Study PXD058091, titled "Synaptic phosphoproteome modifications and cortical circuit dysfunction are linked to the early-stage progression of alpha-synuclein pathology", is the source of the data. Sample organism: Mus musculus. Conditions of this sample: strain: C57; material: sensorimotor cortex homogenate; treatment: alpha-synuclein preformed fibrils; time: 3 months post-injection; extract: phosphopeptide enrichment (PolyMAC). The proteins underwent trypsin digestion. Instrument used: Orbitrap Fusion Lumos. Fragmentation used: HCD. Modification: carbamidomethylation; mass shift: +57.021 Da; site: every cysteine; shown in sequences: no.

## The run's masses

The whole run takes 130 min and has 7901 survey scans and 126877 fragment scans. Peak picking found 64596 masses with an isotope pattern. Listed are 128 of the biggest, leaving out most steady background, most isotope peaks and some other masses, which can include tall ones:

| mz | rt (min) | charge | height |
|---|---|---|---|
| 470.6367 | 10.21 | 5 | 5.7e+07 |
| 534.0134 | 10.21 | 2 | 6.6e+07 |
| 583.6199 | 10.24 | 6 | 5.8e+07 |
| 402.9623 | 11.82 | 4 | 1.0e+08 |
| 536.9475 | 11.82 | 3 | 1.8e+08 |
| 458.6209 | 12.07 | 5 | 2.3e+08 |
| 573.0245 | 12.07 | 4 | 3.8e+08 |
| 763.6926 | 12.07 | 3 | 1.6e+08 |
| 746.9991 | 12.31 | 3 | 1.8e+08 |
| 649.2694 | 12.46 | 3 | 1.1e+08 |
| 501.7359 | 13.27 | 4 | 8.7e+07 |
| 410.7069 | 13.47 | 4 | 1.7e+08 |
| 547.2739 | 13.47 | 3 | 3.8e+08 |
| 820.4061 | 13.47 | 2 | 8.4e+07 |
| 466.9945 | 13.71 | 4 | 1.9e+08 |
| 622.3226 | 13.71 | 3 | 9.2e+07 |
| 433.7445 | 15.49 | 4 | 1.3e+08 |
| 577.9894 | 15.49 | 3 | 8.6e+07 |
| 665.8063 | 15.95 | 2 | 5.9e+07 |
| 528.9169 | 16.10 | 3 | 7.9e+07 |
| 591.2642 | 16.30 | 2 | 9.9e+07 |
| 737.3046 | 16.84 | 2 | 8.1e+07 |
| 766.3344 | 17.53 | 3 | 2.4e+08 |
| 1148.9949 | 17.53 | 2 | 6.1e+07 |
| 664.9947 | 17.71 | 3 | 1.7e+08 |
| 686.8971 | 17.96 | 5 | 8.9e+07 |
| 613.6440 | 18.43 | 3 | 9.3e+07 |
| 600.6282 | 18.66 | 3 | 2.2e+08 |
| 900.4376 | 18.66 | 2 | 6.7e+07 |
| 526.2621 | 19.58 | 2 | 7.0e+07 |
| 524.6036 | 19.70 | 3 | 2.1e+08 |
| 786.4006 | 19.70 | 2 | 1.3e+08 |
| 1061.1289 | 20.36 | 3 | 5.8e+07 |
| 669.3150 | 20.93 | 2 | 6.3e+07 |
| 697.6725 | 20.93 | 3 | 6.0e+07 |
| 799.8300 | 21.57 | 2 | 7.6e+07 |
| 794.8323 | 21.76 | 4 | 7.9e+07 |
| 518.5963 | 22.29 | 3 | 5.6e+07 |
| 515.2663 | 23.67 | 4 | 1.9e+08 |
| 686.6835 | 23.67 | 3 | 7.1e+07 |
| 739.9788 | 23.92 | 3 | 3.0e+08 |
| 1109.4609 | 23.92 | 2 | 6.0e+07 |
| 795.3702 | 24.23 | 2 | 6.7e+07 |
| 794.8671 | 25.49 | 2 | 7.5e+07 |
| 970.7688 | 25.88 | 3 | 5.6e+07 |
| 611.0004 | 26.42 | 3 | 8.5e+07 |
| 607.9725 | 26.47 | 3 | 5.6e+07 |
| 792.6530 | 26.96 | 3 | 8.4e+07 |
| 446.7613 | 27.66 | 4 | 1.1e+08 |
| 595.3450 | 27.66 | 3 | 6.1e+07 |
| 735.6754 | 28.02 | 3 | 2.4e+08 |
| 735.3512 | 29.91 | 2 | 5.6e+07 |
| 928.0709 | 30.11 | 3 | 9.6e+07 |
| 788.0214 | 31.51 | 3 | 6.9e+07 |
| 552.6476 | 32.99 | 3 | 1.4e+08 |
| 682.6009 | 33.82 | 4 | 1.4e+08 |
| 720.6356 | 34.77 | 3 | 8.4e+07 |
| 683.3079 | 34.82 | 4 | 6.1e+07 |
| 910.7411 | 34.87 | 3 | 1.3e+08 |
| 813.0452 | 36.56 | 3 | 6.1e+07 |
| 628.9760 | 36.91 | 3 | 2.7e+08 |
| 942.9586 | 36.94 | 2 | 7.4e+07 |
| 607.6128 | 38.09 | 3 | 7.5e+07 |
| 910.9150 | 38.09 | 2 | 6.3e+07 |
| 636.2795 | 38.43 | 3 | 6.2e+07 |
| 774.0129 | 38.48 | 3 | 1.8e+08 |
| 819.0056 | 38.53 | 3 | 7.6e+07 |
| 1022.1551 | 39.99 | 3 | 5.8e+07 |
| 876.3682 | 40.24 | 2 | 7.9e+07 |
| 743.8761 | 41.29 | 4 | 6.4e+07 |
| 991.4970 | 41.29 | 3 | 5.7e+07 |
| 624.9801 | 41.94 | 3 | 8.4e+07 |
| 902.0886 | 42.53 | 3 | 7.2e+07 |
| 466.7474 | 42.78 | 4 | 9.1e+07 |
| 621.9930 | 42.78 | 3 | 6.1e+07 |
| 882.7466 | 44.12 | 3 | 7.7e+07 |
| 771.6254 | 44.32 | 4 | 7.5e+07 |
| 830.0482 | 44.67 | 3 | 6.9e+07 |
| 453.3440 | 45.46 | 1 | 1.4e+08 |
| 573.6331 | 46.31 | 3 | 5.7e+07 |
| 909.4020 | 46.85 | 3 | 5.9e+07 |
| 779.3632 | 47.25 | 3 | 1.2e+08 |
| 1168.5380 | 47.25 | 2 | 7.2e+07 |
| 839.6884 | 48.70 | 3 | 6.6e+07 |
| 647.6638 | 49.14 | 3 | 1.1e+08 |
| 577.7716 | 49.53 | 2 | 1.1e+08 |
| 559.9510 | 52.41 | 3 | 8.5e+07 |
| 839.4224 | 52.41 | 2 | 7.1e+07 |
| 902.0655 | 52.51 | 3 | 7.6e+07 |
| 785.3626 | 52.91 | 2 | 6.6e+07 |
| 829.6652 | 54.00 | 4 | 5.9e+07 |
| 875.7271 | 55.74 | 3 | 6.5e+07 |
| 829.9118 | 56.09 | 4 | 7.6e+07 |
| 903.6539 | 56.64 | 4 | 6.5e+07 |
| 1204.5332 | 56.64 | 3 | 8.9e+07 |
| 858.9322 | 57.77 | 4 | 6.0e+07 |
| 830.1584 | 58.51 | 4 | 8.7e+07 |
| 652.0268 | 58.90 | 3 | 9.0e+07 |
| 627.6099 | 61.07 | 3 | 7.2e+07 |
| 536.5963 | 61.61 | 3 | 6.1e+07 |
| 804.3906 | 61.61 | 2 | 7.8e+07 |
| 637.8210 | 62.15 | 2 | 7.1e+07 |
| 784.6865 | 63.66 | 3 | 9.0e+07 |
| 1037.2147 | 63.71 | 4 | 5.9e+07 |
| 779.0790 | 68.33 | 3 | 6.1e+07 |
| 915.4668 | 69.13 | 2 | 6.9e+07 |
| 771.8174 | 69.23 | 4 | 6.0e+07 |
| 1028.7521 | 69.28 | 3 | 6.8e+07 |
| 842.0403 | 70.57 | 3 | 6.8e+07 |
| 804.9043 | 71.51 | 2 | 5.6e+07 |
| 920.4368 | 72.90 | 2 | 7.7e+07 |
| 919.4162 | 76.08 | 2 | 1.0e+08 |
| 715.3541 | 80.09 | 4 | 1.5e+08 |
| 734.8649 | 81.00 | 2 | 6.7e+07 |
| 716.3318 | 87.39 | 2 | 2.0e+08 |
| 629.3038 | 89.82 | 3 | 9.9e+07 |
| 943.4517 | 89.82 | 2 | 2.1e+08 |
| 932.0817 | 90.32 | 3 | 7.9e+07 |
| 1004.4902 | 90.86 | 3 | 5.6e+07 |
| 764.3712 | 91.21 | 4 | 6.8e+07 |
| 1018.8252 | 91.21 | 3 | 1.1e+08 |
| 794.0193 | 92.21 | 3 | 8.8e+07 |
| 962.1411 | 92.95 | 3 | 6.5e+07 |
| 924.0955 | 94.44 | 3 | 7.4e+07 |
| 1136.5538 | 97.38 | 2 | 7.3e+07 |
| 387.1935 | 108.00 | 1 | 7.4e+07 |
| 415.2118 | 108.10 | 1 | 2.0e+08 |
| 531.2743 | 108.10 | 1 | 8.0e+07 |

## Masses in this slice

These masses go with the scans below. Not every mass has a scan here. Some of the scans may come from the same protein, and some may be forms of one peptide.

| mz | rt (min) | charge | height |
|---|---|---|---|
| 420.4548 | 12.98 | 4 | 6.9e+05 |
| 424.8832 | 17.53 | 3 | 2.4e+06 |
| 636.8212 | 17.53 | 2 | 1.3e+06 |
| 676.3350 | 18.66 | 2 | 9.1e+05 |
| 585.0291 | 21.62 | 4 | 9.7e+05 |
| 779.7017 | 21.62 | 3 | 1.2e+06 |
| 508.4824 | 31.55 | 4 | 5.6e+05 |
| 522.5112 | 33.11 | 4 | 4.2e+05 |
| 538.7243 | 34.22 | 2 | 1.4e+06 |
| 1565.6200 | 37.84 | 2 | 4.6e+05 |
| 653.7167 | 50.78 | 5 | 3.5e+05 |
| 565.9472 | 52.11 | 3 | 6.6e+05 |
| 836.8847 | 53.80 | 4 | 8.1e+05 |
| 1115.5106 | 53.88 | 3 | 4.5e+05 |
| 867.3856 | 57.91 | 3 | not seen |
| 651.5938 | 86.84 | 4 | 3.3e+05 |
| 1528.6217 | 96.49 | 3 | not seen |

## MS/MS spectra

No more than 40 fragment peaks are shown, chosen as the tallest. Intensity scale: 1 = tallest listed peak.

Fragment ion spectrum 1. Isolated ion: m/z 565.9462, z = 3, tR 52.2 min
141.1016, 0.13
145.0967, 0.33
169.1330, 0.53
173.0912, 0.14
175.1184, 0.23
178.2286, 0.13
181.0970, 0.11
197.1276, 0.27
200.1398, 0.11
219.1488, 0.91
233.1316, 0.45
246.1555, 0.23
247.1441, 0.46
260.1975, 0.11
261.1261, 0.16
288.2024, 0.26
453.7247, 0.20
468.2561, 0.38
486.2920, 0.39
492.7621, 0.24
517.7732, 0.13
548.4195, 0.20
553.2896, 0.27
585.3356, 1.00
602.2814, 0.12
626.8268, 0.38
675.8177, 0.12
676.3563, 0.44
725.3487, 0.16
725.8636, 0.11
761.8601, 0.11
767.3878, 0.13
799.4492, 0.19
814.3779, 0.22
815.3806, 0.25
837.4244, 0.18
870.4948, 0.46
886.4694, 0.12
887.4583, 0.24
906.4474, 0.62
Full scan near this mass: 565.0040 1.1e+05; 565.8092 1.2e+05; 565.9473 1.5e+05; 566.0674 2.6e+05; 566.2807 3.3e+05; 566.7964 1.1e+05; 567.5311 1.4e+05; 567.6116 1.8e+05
ID: FVVFAKS[+79.9663]HDPIEAR - almost certain
Source protein: Ankyrin-2 (Ank2, Q8C8R3)
Explained peaks:
m/z 175.1184: y1
m/z 200.1398: int AK
m/z 219.1488: a2
m/z 246.1555: y2
m/z 247.1441: b2
m/z 453.7247: y8-H3PO4²⁺
m/z 517.7732: y9-H3PO4²⁺
m/z 553.2896: y10-H3PO4²⁺
m/z 585.3356: y5
m/z 602.2814: y10²⁺
m/z 626.8268: y11-H3PO4²⁺
m/z 675.8177: y11²⁺
m/z 676.3563: y12-H3PO4²⁺
m/z 725.3487: y12²⁺
m/z 837.4244: y7
m/z 906.4474: y8-H3PO4

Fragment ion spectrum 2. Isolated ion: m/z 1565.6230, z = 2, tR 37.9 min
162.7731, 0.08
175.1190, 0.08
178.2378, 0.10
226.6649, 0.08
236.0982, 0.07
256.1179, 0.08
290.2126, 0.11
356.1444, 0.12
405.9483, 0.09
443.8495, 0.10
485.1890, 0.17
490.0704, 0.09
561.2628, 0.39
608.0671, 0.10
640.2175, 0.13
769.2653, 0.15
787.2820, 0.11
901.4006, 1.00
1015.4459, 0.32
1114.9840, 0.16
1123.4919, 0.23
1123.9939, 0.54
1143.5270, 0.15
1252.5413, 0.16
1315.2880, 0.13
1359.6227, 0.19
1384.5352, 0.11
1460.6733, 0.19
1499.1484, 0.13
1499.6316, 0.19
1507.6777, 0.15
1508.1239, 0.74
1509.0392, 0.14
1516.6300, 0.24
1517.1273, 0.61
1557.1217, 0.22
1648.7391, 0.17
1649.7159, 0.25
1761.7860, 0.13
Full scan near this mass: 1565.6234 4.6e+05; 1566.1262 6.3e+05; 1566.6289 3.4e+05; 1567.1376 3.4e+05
ID: ESES[+79.9663]DQEPEEEIGMTSEKNPQDEQER - about even; else ES[+79.9663]ESDQEPEEEIGMTSEKNPQDEQER - about even
Positional isomers that this scan does not fully resolve.
Source protein: a variant or close relative of Ankyrin-2 (Ank2, Q8C8R3)
Explained peaks (best match):
m/z 175.1190: y1
m/z 356.1444: int EPE
m/z 485.1890: int EPEE
m/z 561.2628: y4
m/z 787.2820: b7-H3PO4
m/z 901.4006: y7
m/z 1015.4459: y8
m/z 1114.9840: y19-NH3²⁺
m/z 1123.4919: y19²⁺
m/z 1123.9939: y19²⁺ isotope
m/z 1143.5270: y9
m/z 1359.6227: y11
m/z 1384.5352: b12-H3PO4
m/z 1460.6733: y12
m/z 1516.6300: parent-H3PO4²⁺
m/z 1517.1273: parent-H3PO4²⁺ isotope
m/z 1557.1217: parent-NH3²⁺
m/z 1648.7391: y14
m/z 1761.7860: y15

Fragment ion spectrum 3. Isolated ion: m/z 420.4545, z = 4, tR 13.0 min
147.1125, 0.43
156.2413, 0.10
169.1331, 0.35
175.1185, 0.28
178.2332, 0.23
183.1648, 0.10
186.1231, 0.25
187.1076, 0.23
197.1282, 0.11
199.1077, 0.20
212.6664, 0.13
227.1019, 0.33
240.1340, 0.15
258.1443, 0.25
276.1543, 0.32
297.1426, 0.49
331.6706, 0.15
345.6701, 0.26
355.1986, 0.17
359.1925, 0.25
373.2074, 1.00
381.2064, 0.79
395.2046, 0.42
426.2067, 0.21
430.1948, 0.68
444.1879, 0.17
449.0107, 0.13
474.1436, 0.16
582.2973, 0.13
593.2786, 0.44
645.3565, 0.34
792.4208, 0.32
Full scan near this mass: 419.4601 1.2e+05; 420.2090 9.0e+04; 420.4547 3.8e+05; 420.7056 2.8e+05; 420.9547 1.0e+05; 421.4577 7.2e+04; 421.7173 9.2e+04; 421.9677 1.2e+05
ID: TERHS[+79.9663]PVFSGKPEK - more likely than not; else T[+79.9663]ERHSPVFSGKPEK - less likely
Positional isomers that this scan does not fully resolve.
Source protein: Ankyrin-2 (Ank2, Q8C8R3)
Explained peaks (best match):
m/z 147.1125: y1
m/z 169.1331: int PV-CO
m/z 186.1231: int GK
m/z 187.1076: y3²⁺
m/z 197.1282: int PV
m/z 199.1077: int PE-CO
m/z 227.1019: int PE
m/z 258.1443: y2-H2O
m/z 276.1543: y2
m/z 297.1426: b5-H3PO4²⁺
m/z 345.6701: b6-H3PO4²⁺
m/z 355.1986: y3-H2O
m/z 373.2074: y3
m/z 395.2046: b7-H3PO4²⁺
m/z 444.1879: b7²⁺
m/z 593.2786: b5-H3PO4
m/z 645.3565: y6
m/z 792.4208: y7

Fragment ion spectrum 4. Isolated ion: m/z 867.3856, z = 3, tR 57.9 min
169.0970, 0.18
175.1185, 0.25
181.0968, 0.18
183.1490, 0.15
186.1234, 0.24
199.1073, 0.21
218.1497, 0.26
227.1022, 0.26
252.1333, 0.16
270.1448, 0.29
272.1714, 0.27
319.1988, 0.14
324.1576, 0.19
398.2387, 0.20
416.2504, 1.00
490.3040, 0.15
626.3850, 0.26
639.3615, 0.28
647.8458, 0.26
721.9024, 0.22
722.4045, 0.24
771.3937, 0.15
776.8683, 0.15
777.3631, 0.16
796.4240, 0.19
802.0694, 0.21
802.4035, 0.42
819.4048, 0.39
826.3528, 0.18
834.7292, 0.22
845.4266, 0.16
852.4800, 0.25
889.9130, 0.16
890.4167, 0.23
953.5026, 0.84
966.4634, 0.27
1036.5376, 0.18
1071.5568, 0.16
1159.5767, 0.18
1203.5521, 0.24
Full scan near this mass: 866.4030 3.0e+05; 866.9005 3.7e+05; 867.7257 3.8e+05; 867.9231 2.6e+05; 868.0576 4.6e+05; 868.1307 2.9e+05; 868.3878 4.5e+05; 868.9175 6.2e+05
ID: KGS[+79.9663]S[+79.9663]EESVDEDRGLVPEPLPTAK - less likely; else KGS[+79.9663]SEES[+79.9663]VDEDRGLVPEPLPTAK - less likely; else KGSS[+79.9663]EES[+79.9663]VDEDRGLVPEPLPTAK - less likely
Positional isomers that this scan does not fully resolve.
Source protein: Ankyrin-2 (Ank2, Q8C8R3)
Explained peaks (best match):
m/z 169.0970: b2-NH3
m/z 186.1234: b2
m/z 218.1497: y2
m/z 252.1333: int PTA-H2O
m/z 270.1448: int PTA
m/z 319.1988: y3
m/z 324.1576: int PEP
m/z 398.2387: y4-H2O
m/z 416.2504: y4
m/z 626.3850: y6
m/z 834.7292: parent-H3PO4³⁺
m/z 852.4800: y8

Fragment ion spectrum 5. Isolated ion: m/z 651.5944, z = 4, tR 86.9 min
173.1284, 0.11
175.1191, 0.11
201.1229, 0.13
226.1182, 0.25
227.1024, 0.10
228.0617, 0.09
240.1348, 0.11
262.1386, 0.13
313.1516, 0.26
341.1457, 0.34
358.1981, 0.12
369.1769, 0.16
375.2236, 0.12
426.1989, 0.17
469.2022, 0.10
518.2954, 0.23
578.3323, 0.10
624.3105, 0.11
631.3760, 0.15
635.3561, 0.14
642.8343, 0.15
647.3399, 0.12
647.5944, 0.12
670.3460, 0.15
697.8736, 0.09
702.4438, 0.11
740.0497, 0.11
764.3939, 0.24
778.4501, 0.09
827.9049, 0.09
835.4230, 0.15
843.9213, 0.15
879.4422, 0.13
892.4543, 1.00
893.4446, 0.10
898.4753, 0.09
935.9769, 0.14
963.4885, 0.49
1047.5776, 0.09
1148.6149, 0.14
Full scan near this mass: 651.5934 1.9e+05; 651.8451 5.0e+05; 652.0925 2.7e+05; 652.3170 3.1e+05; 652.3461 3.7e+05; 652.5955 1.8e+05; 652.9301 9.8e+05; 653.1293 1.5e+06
ID: QGVTPLHLASQEGHTDMVTLLLDK - highly likely
Source protein: Ankyrin-2 (Ank2, Q8C8R3)
Explained peaks:
m/z 262.1386: y2
m/z 358.1981: y3-NH3
m/z 369.1769: b4-NH3
m/z 375.2236: y3
m/z 578.3323: b6-H2O
m/z 647.3399: parent-NH3⁴⁺
m/z 647.5944: parent-NH3⁴⁺ isotope
m/z 702.4438: y6
m/z 740.0497: y20³⁺
m/z 827.9049: b16-NH3²⁺
m/z 835.4230: y15-NH3²⁺
m/z 843.9213: y15²⁺
m/z 879.4422: y16²⁺
m/z 935.9769: y17²⁺
m/z 1047.5776: y9
m/z 1148.6149: y10

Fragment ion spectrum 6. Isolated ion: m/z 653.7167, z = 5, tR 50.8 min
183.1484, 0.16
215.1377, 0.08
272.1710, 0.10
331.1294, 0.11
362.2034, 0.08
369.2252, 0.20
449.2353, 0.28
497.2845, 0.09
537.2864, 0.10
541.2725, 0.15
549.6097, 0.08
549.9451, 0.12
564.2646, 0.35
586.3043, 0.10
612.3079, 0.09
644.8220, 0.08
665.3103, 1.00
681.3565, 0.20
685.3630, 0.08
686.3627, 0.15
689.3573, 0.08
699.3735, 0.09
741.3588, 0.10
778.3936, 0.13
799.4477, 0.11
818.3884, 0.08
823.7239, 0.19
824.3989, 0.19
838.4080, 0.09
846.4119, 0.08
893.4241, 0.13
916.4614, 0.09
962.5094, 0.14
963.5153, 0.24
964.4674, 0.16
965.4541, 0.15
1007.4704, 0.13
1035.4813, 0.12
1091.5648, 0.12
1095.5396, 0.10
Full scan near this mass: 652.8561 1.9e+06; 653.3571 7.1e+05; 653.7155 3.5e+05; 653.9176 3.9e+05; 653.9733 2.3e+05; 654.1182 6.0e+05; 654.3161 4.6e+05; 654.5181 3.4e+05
ID: ETTKVGT[+79.9663]PTDIHSEKELPITNDITDSSQK - about even; else ETTKVGTPTDIHS[+79.9663]EKELPITNDITDSSQK - less likely; else ET[+79.9663]TKVGTPTDIHSEKELPITNDITDSSQK - less likely; else ETT[+79.9663]KVGTPTDIHSEKELPITNDITDSSQK - less likely
Positional isomers that this scan does not fully resolve.
Source protein: Ankyrin-2 (Ank2, Q8C8R3), if the peptide is right
Explained peaks (best match):
m/z 362.2034: y3
m/z 449.2353: y4
m/z 564.2646: y5
m/z 665.3103: y6
m/z 699.3735: b7-H3PO4
m/z 778.3936: y7
m/z 893.4241: y8
m/z 965.4541: b17-NH3²⁺
m/z 1007.4704: y9

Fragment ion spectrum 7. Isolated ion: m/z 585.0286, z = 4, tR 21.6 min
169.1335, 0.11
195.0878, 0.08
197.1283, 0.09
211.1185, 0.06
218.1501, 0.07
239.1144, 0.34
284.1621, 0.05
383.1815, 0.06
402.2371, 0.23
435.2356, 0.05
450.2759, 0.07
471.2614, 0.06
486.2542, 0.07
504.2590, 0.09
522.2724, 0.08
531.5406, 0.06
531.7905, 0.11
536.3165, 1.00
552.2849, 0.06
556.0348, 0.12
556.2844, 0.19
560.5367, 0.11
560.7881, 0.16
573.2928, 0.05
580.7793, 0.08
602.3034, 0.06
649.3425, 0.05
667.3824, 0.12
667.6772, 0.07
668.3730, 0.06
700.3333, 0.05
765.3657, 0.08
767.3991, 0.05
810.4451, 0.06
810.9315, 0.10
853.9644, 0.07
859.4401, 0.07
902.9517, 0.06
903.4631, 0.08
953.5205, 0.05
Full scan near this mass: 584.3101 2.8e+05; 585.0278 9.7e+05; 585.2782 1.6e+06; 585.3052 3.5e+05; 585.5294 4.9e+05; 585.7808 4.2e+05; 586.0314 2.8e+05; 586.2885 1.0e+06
ID: HTPVSPSSKNEKLS[+79.9663]PVS[+79.9663]PSAK - about even; else HTPVSPSS[+79.9663]KNEKLSPVS[+79.9663]PSAK - less likely; else HTPVSPS[+79.9663]SKNEKLSPVS[+79.9663]PSAK - less likely; else HTPVS[+79.9663]PSSKNEKLSPVS[+79.9663]PSAK - less likely
Positional isomers that this scan does not fully resolve.
Source protein: Ankyrin-2 (Ank2, Q8C8R3)
Explained peaks (best match):
m/z 211.1185: a2
m/z 218.1501: y2
m/z 239.1144: b2
m/z 284.1621: int PVS
m/z 383.1815: y7²⁺
m/z 402.2371: y4
m/z 435.2356: b4
m/z 471.2614: y5-H3PO4
m/z 504.2590: b5-H2O
m/z 522.2724: b5
m/z 560.5367: parent-H3PO4⁴⁺
m/z 560.7881: parent-H3PO4⁴⁺ isotope
m/z 667.3824: y7-H3PO4
m/z 700.3333: y19³⁺
m/z 902.9517: y17-H3PO4²⁺
m/z 903.4631: b9-H2O

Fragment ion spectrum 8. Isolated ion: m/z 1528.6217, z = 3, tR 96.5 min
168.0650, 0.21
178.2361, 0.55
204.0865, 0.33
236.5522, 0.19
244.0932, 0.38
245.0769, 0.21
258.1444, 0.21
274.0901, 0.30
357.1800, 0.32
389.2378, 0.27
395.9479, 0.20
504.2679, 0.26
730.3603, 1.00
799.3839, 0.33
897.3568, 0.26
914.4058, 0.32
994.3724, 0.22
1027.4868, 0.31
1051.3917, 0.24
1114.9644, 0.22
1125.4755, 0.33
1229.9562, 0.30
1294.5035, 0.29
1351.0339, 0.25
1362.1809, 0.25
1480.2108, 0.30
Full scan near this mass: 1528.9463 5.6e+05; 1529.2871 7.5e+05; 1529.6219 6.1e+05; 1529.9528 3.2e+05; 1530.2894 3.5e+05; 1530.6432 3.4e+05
ID: SEN[+0.9840]GDSWKEHFCDYTEDELNEILNGMDEVLDS[+79.9663]PEDLEK via the M+1 peak - about even; else SENGDSWKEHFCDYTEDELNEILN[+0.9840]GMDEVLDS[+79.9663]PEDLEK via the M+1 peak - less likely
Source protein: Ankyrin-2 (Ank2, Q8C8R3), if the peptide is right
Explained peaks (best match):
m/z 244.0932: int NE
m/z 245.0769: int EN[+0.9840]
m/z 258.1444: y2-H2O
m/z 357.1800: int ELN
m/z 389.2378: y3
m/z 504.2679: y4
m/z 730.3603: y6
m/z 799.3839: y7-H3PO4
m/z 897.3568: y7
m/z 914.4058: y8-H3PO4
m/z 994.3724: y8-H2O
m/z 1027.4868: y9-H3PO4
m/z 1051.3917: b17²⁺
m/z 1125.4755: y9

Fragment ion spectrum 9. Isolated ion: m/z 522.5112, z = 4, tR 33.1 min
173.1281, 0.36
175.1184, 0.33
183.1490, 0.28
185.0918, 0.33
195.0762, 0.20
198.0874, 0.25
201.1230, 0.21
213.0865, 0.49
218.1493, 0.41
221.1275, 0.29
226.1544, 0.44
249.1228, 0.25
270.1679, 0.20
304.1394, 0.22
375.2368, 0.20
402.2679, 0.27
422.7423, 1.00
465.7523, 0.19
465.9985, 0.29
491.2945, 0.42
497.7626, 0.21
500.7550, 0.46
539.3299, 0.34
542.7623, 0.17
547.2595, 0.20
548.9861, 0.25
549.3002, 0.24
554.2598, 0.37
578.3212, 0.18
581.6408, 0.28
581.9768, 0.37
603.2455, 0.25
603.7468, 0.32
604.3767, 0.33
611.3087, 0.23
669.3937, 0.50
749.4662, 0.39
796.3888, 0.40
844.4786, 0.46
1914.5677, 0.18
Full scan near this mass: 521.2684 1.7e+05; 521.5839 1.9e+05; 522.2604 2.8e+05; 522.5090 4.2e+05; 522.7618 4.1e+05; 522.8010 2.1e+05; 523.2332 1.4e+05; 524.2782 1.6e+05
ID: GASPHATAKN[+0.9840]GYT[+79.9663]PLHIAAK via the M+1 peak - about even; else GAS[+79.9663]PHATAKNGYTPLHIAAK via the M+2 peak - less likely; else GASPHATAKNGYT[+79.9663]PLHIAAK via the M+2 peak - less likely
Source protein: Ankyrin-2 (Ank2, Q8C8R3)
Explained peaks (best match):
m/z 198.0874: b3-H2O
m/z 201.1230: y2-NH3
m/z 218.1493: y2
m/z 270.1679: y5²⁺
m/z 375.2368: y7²⁺
m/z 402.2679: y4
m/z 497.7626: parent-H3PO4⁴⁺
m/z 539.3299: y5
m/z 749.4662: y7

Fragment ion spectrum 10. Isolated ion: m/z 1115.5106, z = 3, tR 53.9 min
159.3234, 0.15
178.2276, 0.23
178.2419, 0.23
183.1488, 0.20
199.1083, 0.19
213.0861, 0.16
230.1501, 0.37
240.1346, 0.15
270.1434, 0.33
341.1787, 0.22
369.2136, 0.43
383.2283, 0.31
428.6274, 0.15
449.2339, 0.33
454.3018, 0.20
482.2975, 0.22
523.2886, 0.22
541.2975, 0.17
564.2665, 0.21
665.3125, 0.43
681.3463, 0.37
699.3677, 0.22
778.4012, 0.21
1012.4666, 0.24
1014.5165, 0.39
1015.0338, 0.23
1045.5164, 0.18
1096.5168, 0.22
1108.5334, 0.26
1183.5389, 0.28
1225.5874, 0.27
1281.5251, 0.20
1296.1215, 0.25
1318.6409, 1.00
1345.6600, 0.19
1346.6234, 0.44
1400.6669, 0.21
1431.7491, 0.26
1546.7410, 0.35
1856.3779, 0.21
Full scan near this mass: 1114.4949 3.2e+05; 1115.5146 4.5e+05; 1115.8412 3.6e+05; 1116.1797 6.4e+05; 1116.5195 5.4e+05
ID: ETTKVGT[+79.9663]PTDIHS[+79.9663]EKELPITNDITDSSQK - about even; else ETTKVGT[+79.9663]PT[+79.9663]DIHSEKELPITNDITDSSQK - less likely; else ETT[+79.9663]KVGTPTDIHS[+79.9663]EKELPITNDITDSSQK - less likely; else ET[+79.9663]TKVGTPTDIHS[+79.9663]EKELPITNDITDSSQK - less likely
Positional isomers that this scan does not fully resolve.
Source protein: Ankyrin-2 (Ank2, Q8C8R3), if the peptide is right
Explained peaks (best match):
m/z 213.0861: b2-H2O
m/z 449.2339: y4
m/z 541.2975: b5-H2O
m/z 564.2665: y5
m/z 665.3125: y6
m/z 699.3677: b7-H3PO4
m/z 778.4012: y7
m/z 1108.5334: y10
m/z 1225.5874: y22-H3PO4²⁺
m/z 1318.6409: y12
m/z 1431.7491: y13

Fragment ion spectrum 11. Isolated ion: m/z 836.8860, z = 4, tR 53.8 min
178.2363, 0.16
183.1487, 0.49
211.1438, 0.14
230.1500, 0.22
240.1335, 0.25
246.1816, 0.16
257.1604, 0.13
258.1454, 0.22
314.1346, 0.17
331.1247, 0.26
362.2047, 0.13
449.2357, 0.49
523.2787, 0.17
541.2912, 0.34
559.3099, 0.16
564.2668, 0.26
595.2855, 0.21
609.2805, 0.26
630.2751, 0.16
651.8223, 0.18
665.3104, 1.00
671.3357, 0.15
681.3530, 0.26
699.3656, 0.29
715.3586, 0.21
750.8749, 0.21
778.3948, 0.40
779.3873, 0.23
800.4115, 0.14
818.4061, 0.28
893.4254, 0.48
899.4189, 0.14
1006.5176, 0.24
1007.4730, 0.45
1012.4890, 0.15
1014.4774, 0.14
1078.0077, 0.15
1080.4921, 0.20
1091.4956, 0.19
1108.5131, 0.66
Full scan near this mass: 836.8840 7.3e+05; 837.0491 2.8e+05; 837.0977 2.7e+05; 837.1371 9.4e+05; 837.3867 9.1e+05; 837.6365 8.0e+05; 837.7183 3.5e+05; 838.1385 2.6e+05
ID: ETTKVGT[+79.9663]PTDIHS[+79.9663]EKELPITNDITDSSQK - about even; else ETTKVGTPT[+79.9663]DIHS[+79.9663]EKELPITNDITDSSQK - less likely; else ETTKVGT[+79.9663]PT[+79.9663]DIHSEKELPITNDITDSSQK - less likely
Positional isomers that this scan does not fully resolve.
Source protein: Ankyrin-2 (Ank2, Q8C8R3), if the peptide is right
Explained peaks (best match):
m/z 183.1487: int LP-CO
m/z 211.1438: int LP
m/z 230.1500: int TK
m/z 257.1604: y2-H2O
m/z 258.1454: y2-NH3
m/z 314.1346: b3-H2O
m/z 331.1247: int TND
m/z 362.2047: y3
m/z 449.2357: y4
m/z 559.3099: b5
m/z 564.2668: y5
m/z 665.3104: y6
m/z 699.3656: b7-H3PO4
m/z 778.3948: y7
m/z 893.4254: y8
m/z 1007.4730: y9
m/z 1012.4890: b10-H3PO4
m/z 1091.4956: y10-NH3
m/z 1108.5131: y10

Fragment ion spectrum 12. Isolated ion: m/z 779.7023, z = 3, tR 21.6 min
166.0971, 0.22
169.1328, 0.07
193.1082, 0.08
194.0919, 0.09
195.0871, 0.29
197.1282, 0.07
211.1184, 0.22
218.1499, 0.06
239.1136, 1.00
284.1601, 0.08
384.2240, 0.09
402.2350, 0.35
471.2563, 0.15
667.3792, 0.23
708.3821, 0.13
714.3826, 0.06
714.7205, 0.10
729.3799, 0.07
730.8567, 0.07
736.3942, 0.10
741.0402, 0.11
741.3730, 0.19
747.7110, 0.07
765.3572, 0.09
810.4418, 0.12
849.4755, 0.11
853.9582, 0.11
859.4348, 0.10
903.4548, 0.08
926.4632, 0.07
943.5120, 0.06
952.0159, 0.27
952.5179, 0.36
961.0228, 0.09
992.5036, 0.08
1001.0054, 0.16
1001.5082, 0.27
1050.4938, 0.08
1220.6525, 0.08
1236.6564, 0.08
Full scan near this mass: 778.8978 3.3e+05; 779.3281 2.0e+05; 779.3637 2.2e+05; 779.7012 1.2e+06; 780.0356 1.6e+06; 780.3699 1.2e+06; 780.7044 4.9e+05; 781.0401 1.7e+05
ID: HTPVSPSSKNEKLS[+79.9663]PVS[+79.9663]PSAK - more likely than not; else HTPVSPSS[+79.9663]KNEKLSPVS[+79.9663]PSAK - less likely
Positional isomers that this scan does not fully resolve.
Source protein: Ankyrin-2 (Ank2, Q8C8R3), if the peptide is right
Explained peaks (best match):
m/z 169.1328: int PV-CO
m/z 193.1082: y4-NH3²⁺
m/z 197.1282: int PV
m/z 211.1184: a2
m/z 218.1499: y2
m/z 239.1136: b2
m/z 284.1601: int PVS
m/z 384.2240: y4-H2O
m/z 402.2350: y4
m/z 471.2563: y5-H3PO4
m/z 667.3792: y7-H3PO4
m/z 765.3572: y7
m/z 859.4348: y16-H3PO4²⁺
m/z 903.4548: b9-H2O
m/z 1001.0054: y19-H3PO4²⁺
m/z 1001.5082: y19-H3PO4²⁺ isotope

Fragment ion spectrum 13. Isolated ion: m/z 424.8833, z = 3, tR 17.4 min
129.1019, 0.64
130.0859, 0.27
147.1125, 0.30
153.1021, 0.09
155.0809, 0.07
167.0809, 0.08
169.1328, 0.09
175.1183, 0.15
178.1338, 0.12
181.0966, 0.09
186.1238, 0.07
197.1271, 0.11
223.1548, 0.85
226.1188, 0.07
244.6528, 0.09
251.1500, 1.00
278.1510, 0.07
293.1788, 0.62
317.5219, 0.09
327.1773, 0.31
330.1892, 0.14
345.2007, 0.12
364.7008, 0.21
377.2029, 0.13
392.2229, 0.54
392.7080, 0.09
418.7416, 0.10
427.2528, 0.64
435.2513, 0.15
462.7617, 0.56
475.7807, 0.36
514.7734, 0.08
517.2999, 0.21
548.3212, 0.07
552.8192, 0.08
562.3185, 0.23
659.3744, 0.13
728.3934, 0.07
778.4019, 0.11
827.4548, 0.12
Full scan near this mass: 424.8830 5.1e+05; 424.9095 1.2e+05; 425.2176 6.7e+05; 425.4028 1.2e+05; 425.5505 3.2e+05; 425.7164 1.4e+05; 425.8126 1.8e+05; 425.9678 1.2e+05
ID: HLPVS[+79.9663]PGKTEK - almost certain
Source protein: Ankyrin-2 (Ank2, Q8C8R3)
Explained peaks:
m/z 129.1019: y1-H2O
m/z 130.0859: y1-NH3
m/z 147.1125: y1
m/z 155.0809: int PG
m/z 169.1328: int PV-CO
m/z 186.1238: int GK
m/z 197.1271: int PV
m/z 223.1548: a2
m/z 251.1500: b2
m/z 330.1892: y6²⁺
m/z 364.7008: y7-H3PO4²⁺
m/z 377.2029: y3
m/z 392.2229: parent-H3PO4³⁺
m/z 462.7617: y9-H3PO4²⁺
m/z 562.3185: y5
m/z 659.3744: y6
m/z 728.3934: y7-H3PO4
m/z 827.4548: y8-H3PO4

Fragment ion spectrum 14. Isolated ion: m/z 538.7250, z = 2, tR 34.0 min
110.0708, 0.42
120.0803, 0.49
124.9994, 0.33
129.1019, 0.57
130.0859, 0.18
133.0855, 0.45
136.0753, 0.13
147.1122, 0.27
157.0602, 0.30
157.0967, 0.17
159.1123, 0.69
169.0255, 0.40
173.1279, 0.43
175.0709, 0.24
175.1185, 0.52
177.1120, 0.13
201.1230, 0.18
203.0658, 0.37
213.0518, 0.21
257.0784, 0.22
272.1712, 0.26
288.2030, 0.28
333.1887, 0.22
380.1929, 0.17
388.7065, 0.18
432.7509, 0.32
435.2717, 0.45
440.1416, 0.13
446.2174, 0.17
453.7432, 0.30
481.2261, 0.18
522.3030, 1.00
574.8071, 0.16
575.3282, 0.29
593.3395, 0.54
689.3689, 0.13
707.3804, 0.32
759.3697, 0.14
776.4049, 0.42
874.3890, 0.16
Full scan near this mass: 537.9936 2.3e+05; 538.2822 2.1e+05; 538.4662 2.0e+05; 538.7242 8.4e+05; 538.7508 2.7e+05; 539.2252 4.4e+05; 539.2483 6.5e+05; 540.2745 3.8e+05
ID: SDS[+79.9663]NASFLR - almost certain
Source protein: Ankyrin-2 (Ank2, Q8C8R3)
Explained peaks:
m/z 120.0803: immonium F
m/z 175.0709: a2
m/z 175.1185: y1
m/z 203.0658: b2
m/z 288.2030: y2
m/z 388.7065: y7-H3PO4²⁺
m/z 435.2717: y3
m/z 446.2174: y8-H3PO4²⁺
m/z 522.3030: y4
m/z 575.3282: y5-H2O
m/z 593.3395: y5
m/z 689.3689: y6-H2O
m/z 707.3804: y6
m/z 776.4049: y7-H3PO4
m/z 874.3890: y7

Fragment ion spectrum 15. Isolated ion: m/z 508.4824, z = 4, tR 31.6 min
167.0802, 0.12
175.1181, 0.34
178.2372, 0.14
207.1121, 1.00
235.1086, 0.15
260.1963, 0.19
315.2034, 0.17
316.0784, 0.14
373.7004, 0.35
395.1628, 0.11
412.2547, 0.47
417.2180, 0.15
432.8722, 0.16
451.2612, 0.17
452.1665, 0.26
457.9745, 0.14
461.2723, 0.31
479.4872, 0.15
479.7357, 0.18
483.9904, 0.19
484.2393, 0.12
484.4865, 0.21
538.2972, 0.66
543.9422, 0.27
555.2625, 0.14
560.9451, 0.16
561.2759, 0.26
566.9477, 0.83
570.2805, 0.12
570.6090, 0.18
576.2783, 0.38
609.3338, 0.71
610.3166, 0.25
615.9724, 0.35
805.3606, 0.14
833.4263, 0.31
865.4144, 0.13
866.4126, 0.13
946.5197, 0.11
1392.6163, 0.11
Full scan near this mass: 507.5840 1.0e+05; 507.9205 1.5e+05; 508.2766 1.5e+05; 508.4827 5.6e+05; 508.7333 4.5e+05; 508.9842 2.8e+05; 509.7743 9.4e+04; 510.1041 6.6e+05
ID: SFS[+79.9663]SDRSHTLSHASYLR - less likely; else SFSS[+79.9663]DRSHTLSHASYLR - less likely; else SFSSDRS[+79.9663]HTLSHASYLR - less likely; else SFSSDRSHT[+79.9663]LSHASYLR - less likely
Positional isomers that this scan does not fully resolve.
Source protein: Ankyrin-2 (Ank2, Q8C8R3)
Explained peaks (best match):
m/z 175.1181: y1
m/z 207.1121: a2
m/z 235.1086: b2
m/z 373.7004: y6²⁺
m/z 417.2180: y7²⁺
m/z 451.2612: y3
m/z 483.9904: parent-H3PO4⁴⁺
m/z 484.2393: parent-H3PO4⁴⁺ isotope
m/z 484.4865: parent-H3PO4⁴⁺ 2nd isotope
m/z 538.2972: y4
m/z 543.9422: y14³⁺
m/z 609.3338: y5
m/z 833.4263: y7
m/z 946.5197: y8

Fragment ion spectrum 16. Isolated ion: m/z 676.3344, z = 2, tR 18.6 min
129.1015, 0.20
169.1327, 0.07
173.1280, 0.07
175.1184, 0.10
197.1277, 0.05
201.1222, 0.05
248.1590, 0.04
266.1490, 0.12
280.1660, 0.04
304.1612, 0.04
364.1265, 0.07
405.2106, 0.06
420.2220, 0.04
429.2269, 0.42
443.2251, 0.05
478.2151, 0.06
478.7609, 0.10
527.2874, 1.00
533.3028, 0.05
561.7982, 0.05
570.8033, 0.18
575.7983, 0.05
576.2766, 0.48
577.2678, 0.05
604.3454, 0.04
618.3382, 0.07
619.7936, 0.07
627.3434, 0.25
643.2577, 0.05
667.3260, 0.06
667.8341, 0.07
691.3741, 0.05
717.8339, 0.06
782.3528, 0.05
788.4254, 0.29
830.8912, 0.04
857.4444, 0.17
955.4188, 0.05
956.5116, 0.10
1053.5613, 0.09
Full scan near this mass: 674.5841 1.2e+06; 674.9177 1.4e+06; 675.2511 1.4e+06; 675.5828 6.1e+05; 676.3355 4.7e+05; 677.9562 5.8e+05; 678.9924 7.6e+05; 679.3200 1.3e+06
ID: LSPVS[+79.9663]PSAKTER - almost certain
Source protein: Ankyrin-2 (Ank2, Q8C8R3)
Explained peaks:
m/z 169.1327: int PV-CO
m/z 173.1280: a2
m/z 175.1184: y1
m/z 197.1277: int PV
m/z 201.1222: b2
m/z 280.1660: b3-H2O
m/z 304.1612: y2
m/z 364.1265: int PVS[+79.9663]
m/z 405.2106: y3
m/z 429.2269: y8-H3PO4²⁺
m/z 478.2151: y8²⁺
m/z 478.7609: y9-H3PO4²⁺
m/z 527.2874: y10-H3PO4²⁺
m/z 533.3028: y4
m/z 570.8033: y11-H3PO4²⁺
m/z 576.2766: y10²⁺
m/z 604.3454: y5
m/z 619.7936: y11²⁺
m/z 627.3434: parent-H3PO4²⁺
m/z 667.3260: parent-H2O²⁺
m/z 691.3741: y6
m/z 788.4254: y7
m/z 857.4444: y8-H3PO4
m/z 955.4188: y8
m/z 956.5116: y9-H3PO4
m/z 1053.5613: y10-H3PO4

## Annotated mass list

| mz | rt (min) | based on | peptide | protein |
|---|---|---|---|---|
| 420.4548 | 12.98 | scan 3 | TERHS[+79.9663]PVFSGKPEK (site uncertain) | Ank2 |
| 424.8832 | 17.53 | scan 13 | HLPVS[+79.9663]PGKTEK | Ank2 |
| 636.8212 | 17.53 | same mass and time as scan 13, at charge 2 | HLPVS[+79.9663]PGKTEK | Ank2 |
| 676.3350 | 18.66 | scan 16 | LSPVS[+79.9663]PSAKTER | Ank2 |
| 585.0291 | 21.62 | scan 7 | HTPVSPSSKNEKLS[+79.9663]PVS[+79.9663]PSAK (site uncertain) | Ank2 |
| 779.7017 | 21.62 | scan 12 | HTPVSPSSKNEKLS[+79.9663]PVS[+79.9663]PSAK (uncertain) | Ank2, if the peptide is right |
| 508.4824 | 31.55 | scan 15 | SFS[+79.9663]SDRSHTLSHASYLR (site uncertain) | Ank2 |
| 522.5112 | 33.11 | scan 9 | GASPHATAKN[+0.9840]GYT[+79.9663]PLHIAAK via the M+1 peak (modification uncertain) | Ank2 |
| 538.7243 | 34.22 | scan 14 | SDS[+79.9663]NASFLR | Ank2 |
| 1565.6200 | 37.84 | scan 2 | ESES[+79.9663]DQEPEEEIGMTSEKNPQDEQER (site uncertain) | a variant or close relative of Ank2 |
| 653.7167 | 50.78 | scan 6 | ETTKVGT[+79.9663]PTDIHSEKELPITNDITDSSQK (only a guess) | Ank2, if the peptide is right |
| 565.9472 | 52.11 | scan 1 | FVVFAKS[+79.9663]HDPIEAR | Ank2 |
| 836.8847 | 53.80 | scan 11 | ETTKVGT[+79.9663]PTDIHS[+79.9663]EKELPITNDITDSSQK (uncertain) | Ank2, if the peptide is right |
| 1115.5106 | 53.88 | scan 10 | ETTKVGT[+79.9663]PTDIHS[+79.9663]EKELPITNDITDSSQK (only a guess) | Ank2, if the peptide is right |
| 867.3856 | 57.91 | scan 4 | KGS[+79.9663]S[+79.9663]EESVDEDRGLVPEPLPTAK (site uncertain) | Ank2 |
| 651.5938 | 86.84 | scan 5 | QGVTPLHLASQEGHTDMVTLLLDK | Ank2 |
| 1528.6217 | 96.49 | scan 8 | SEN[+0.9840]GDSWKEHFCDYTEDELNEILNGMDEVLDS[+79.9663]PEDLEK via the M+1 peak (only a guess) | Ank2, if the peptide is right |

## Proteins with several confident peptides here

- Scans 1, 2, 3, 4, 5, 7, 9, 13, 14, 15 and 16: 11 peptides of Ankyrin-2 (Ank2, Q8C8R3) or of its close relatives. Scans 6, 8, 10, 11 and 12 may belong here too.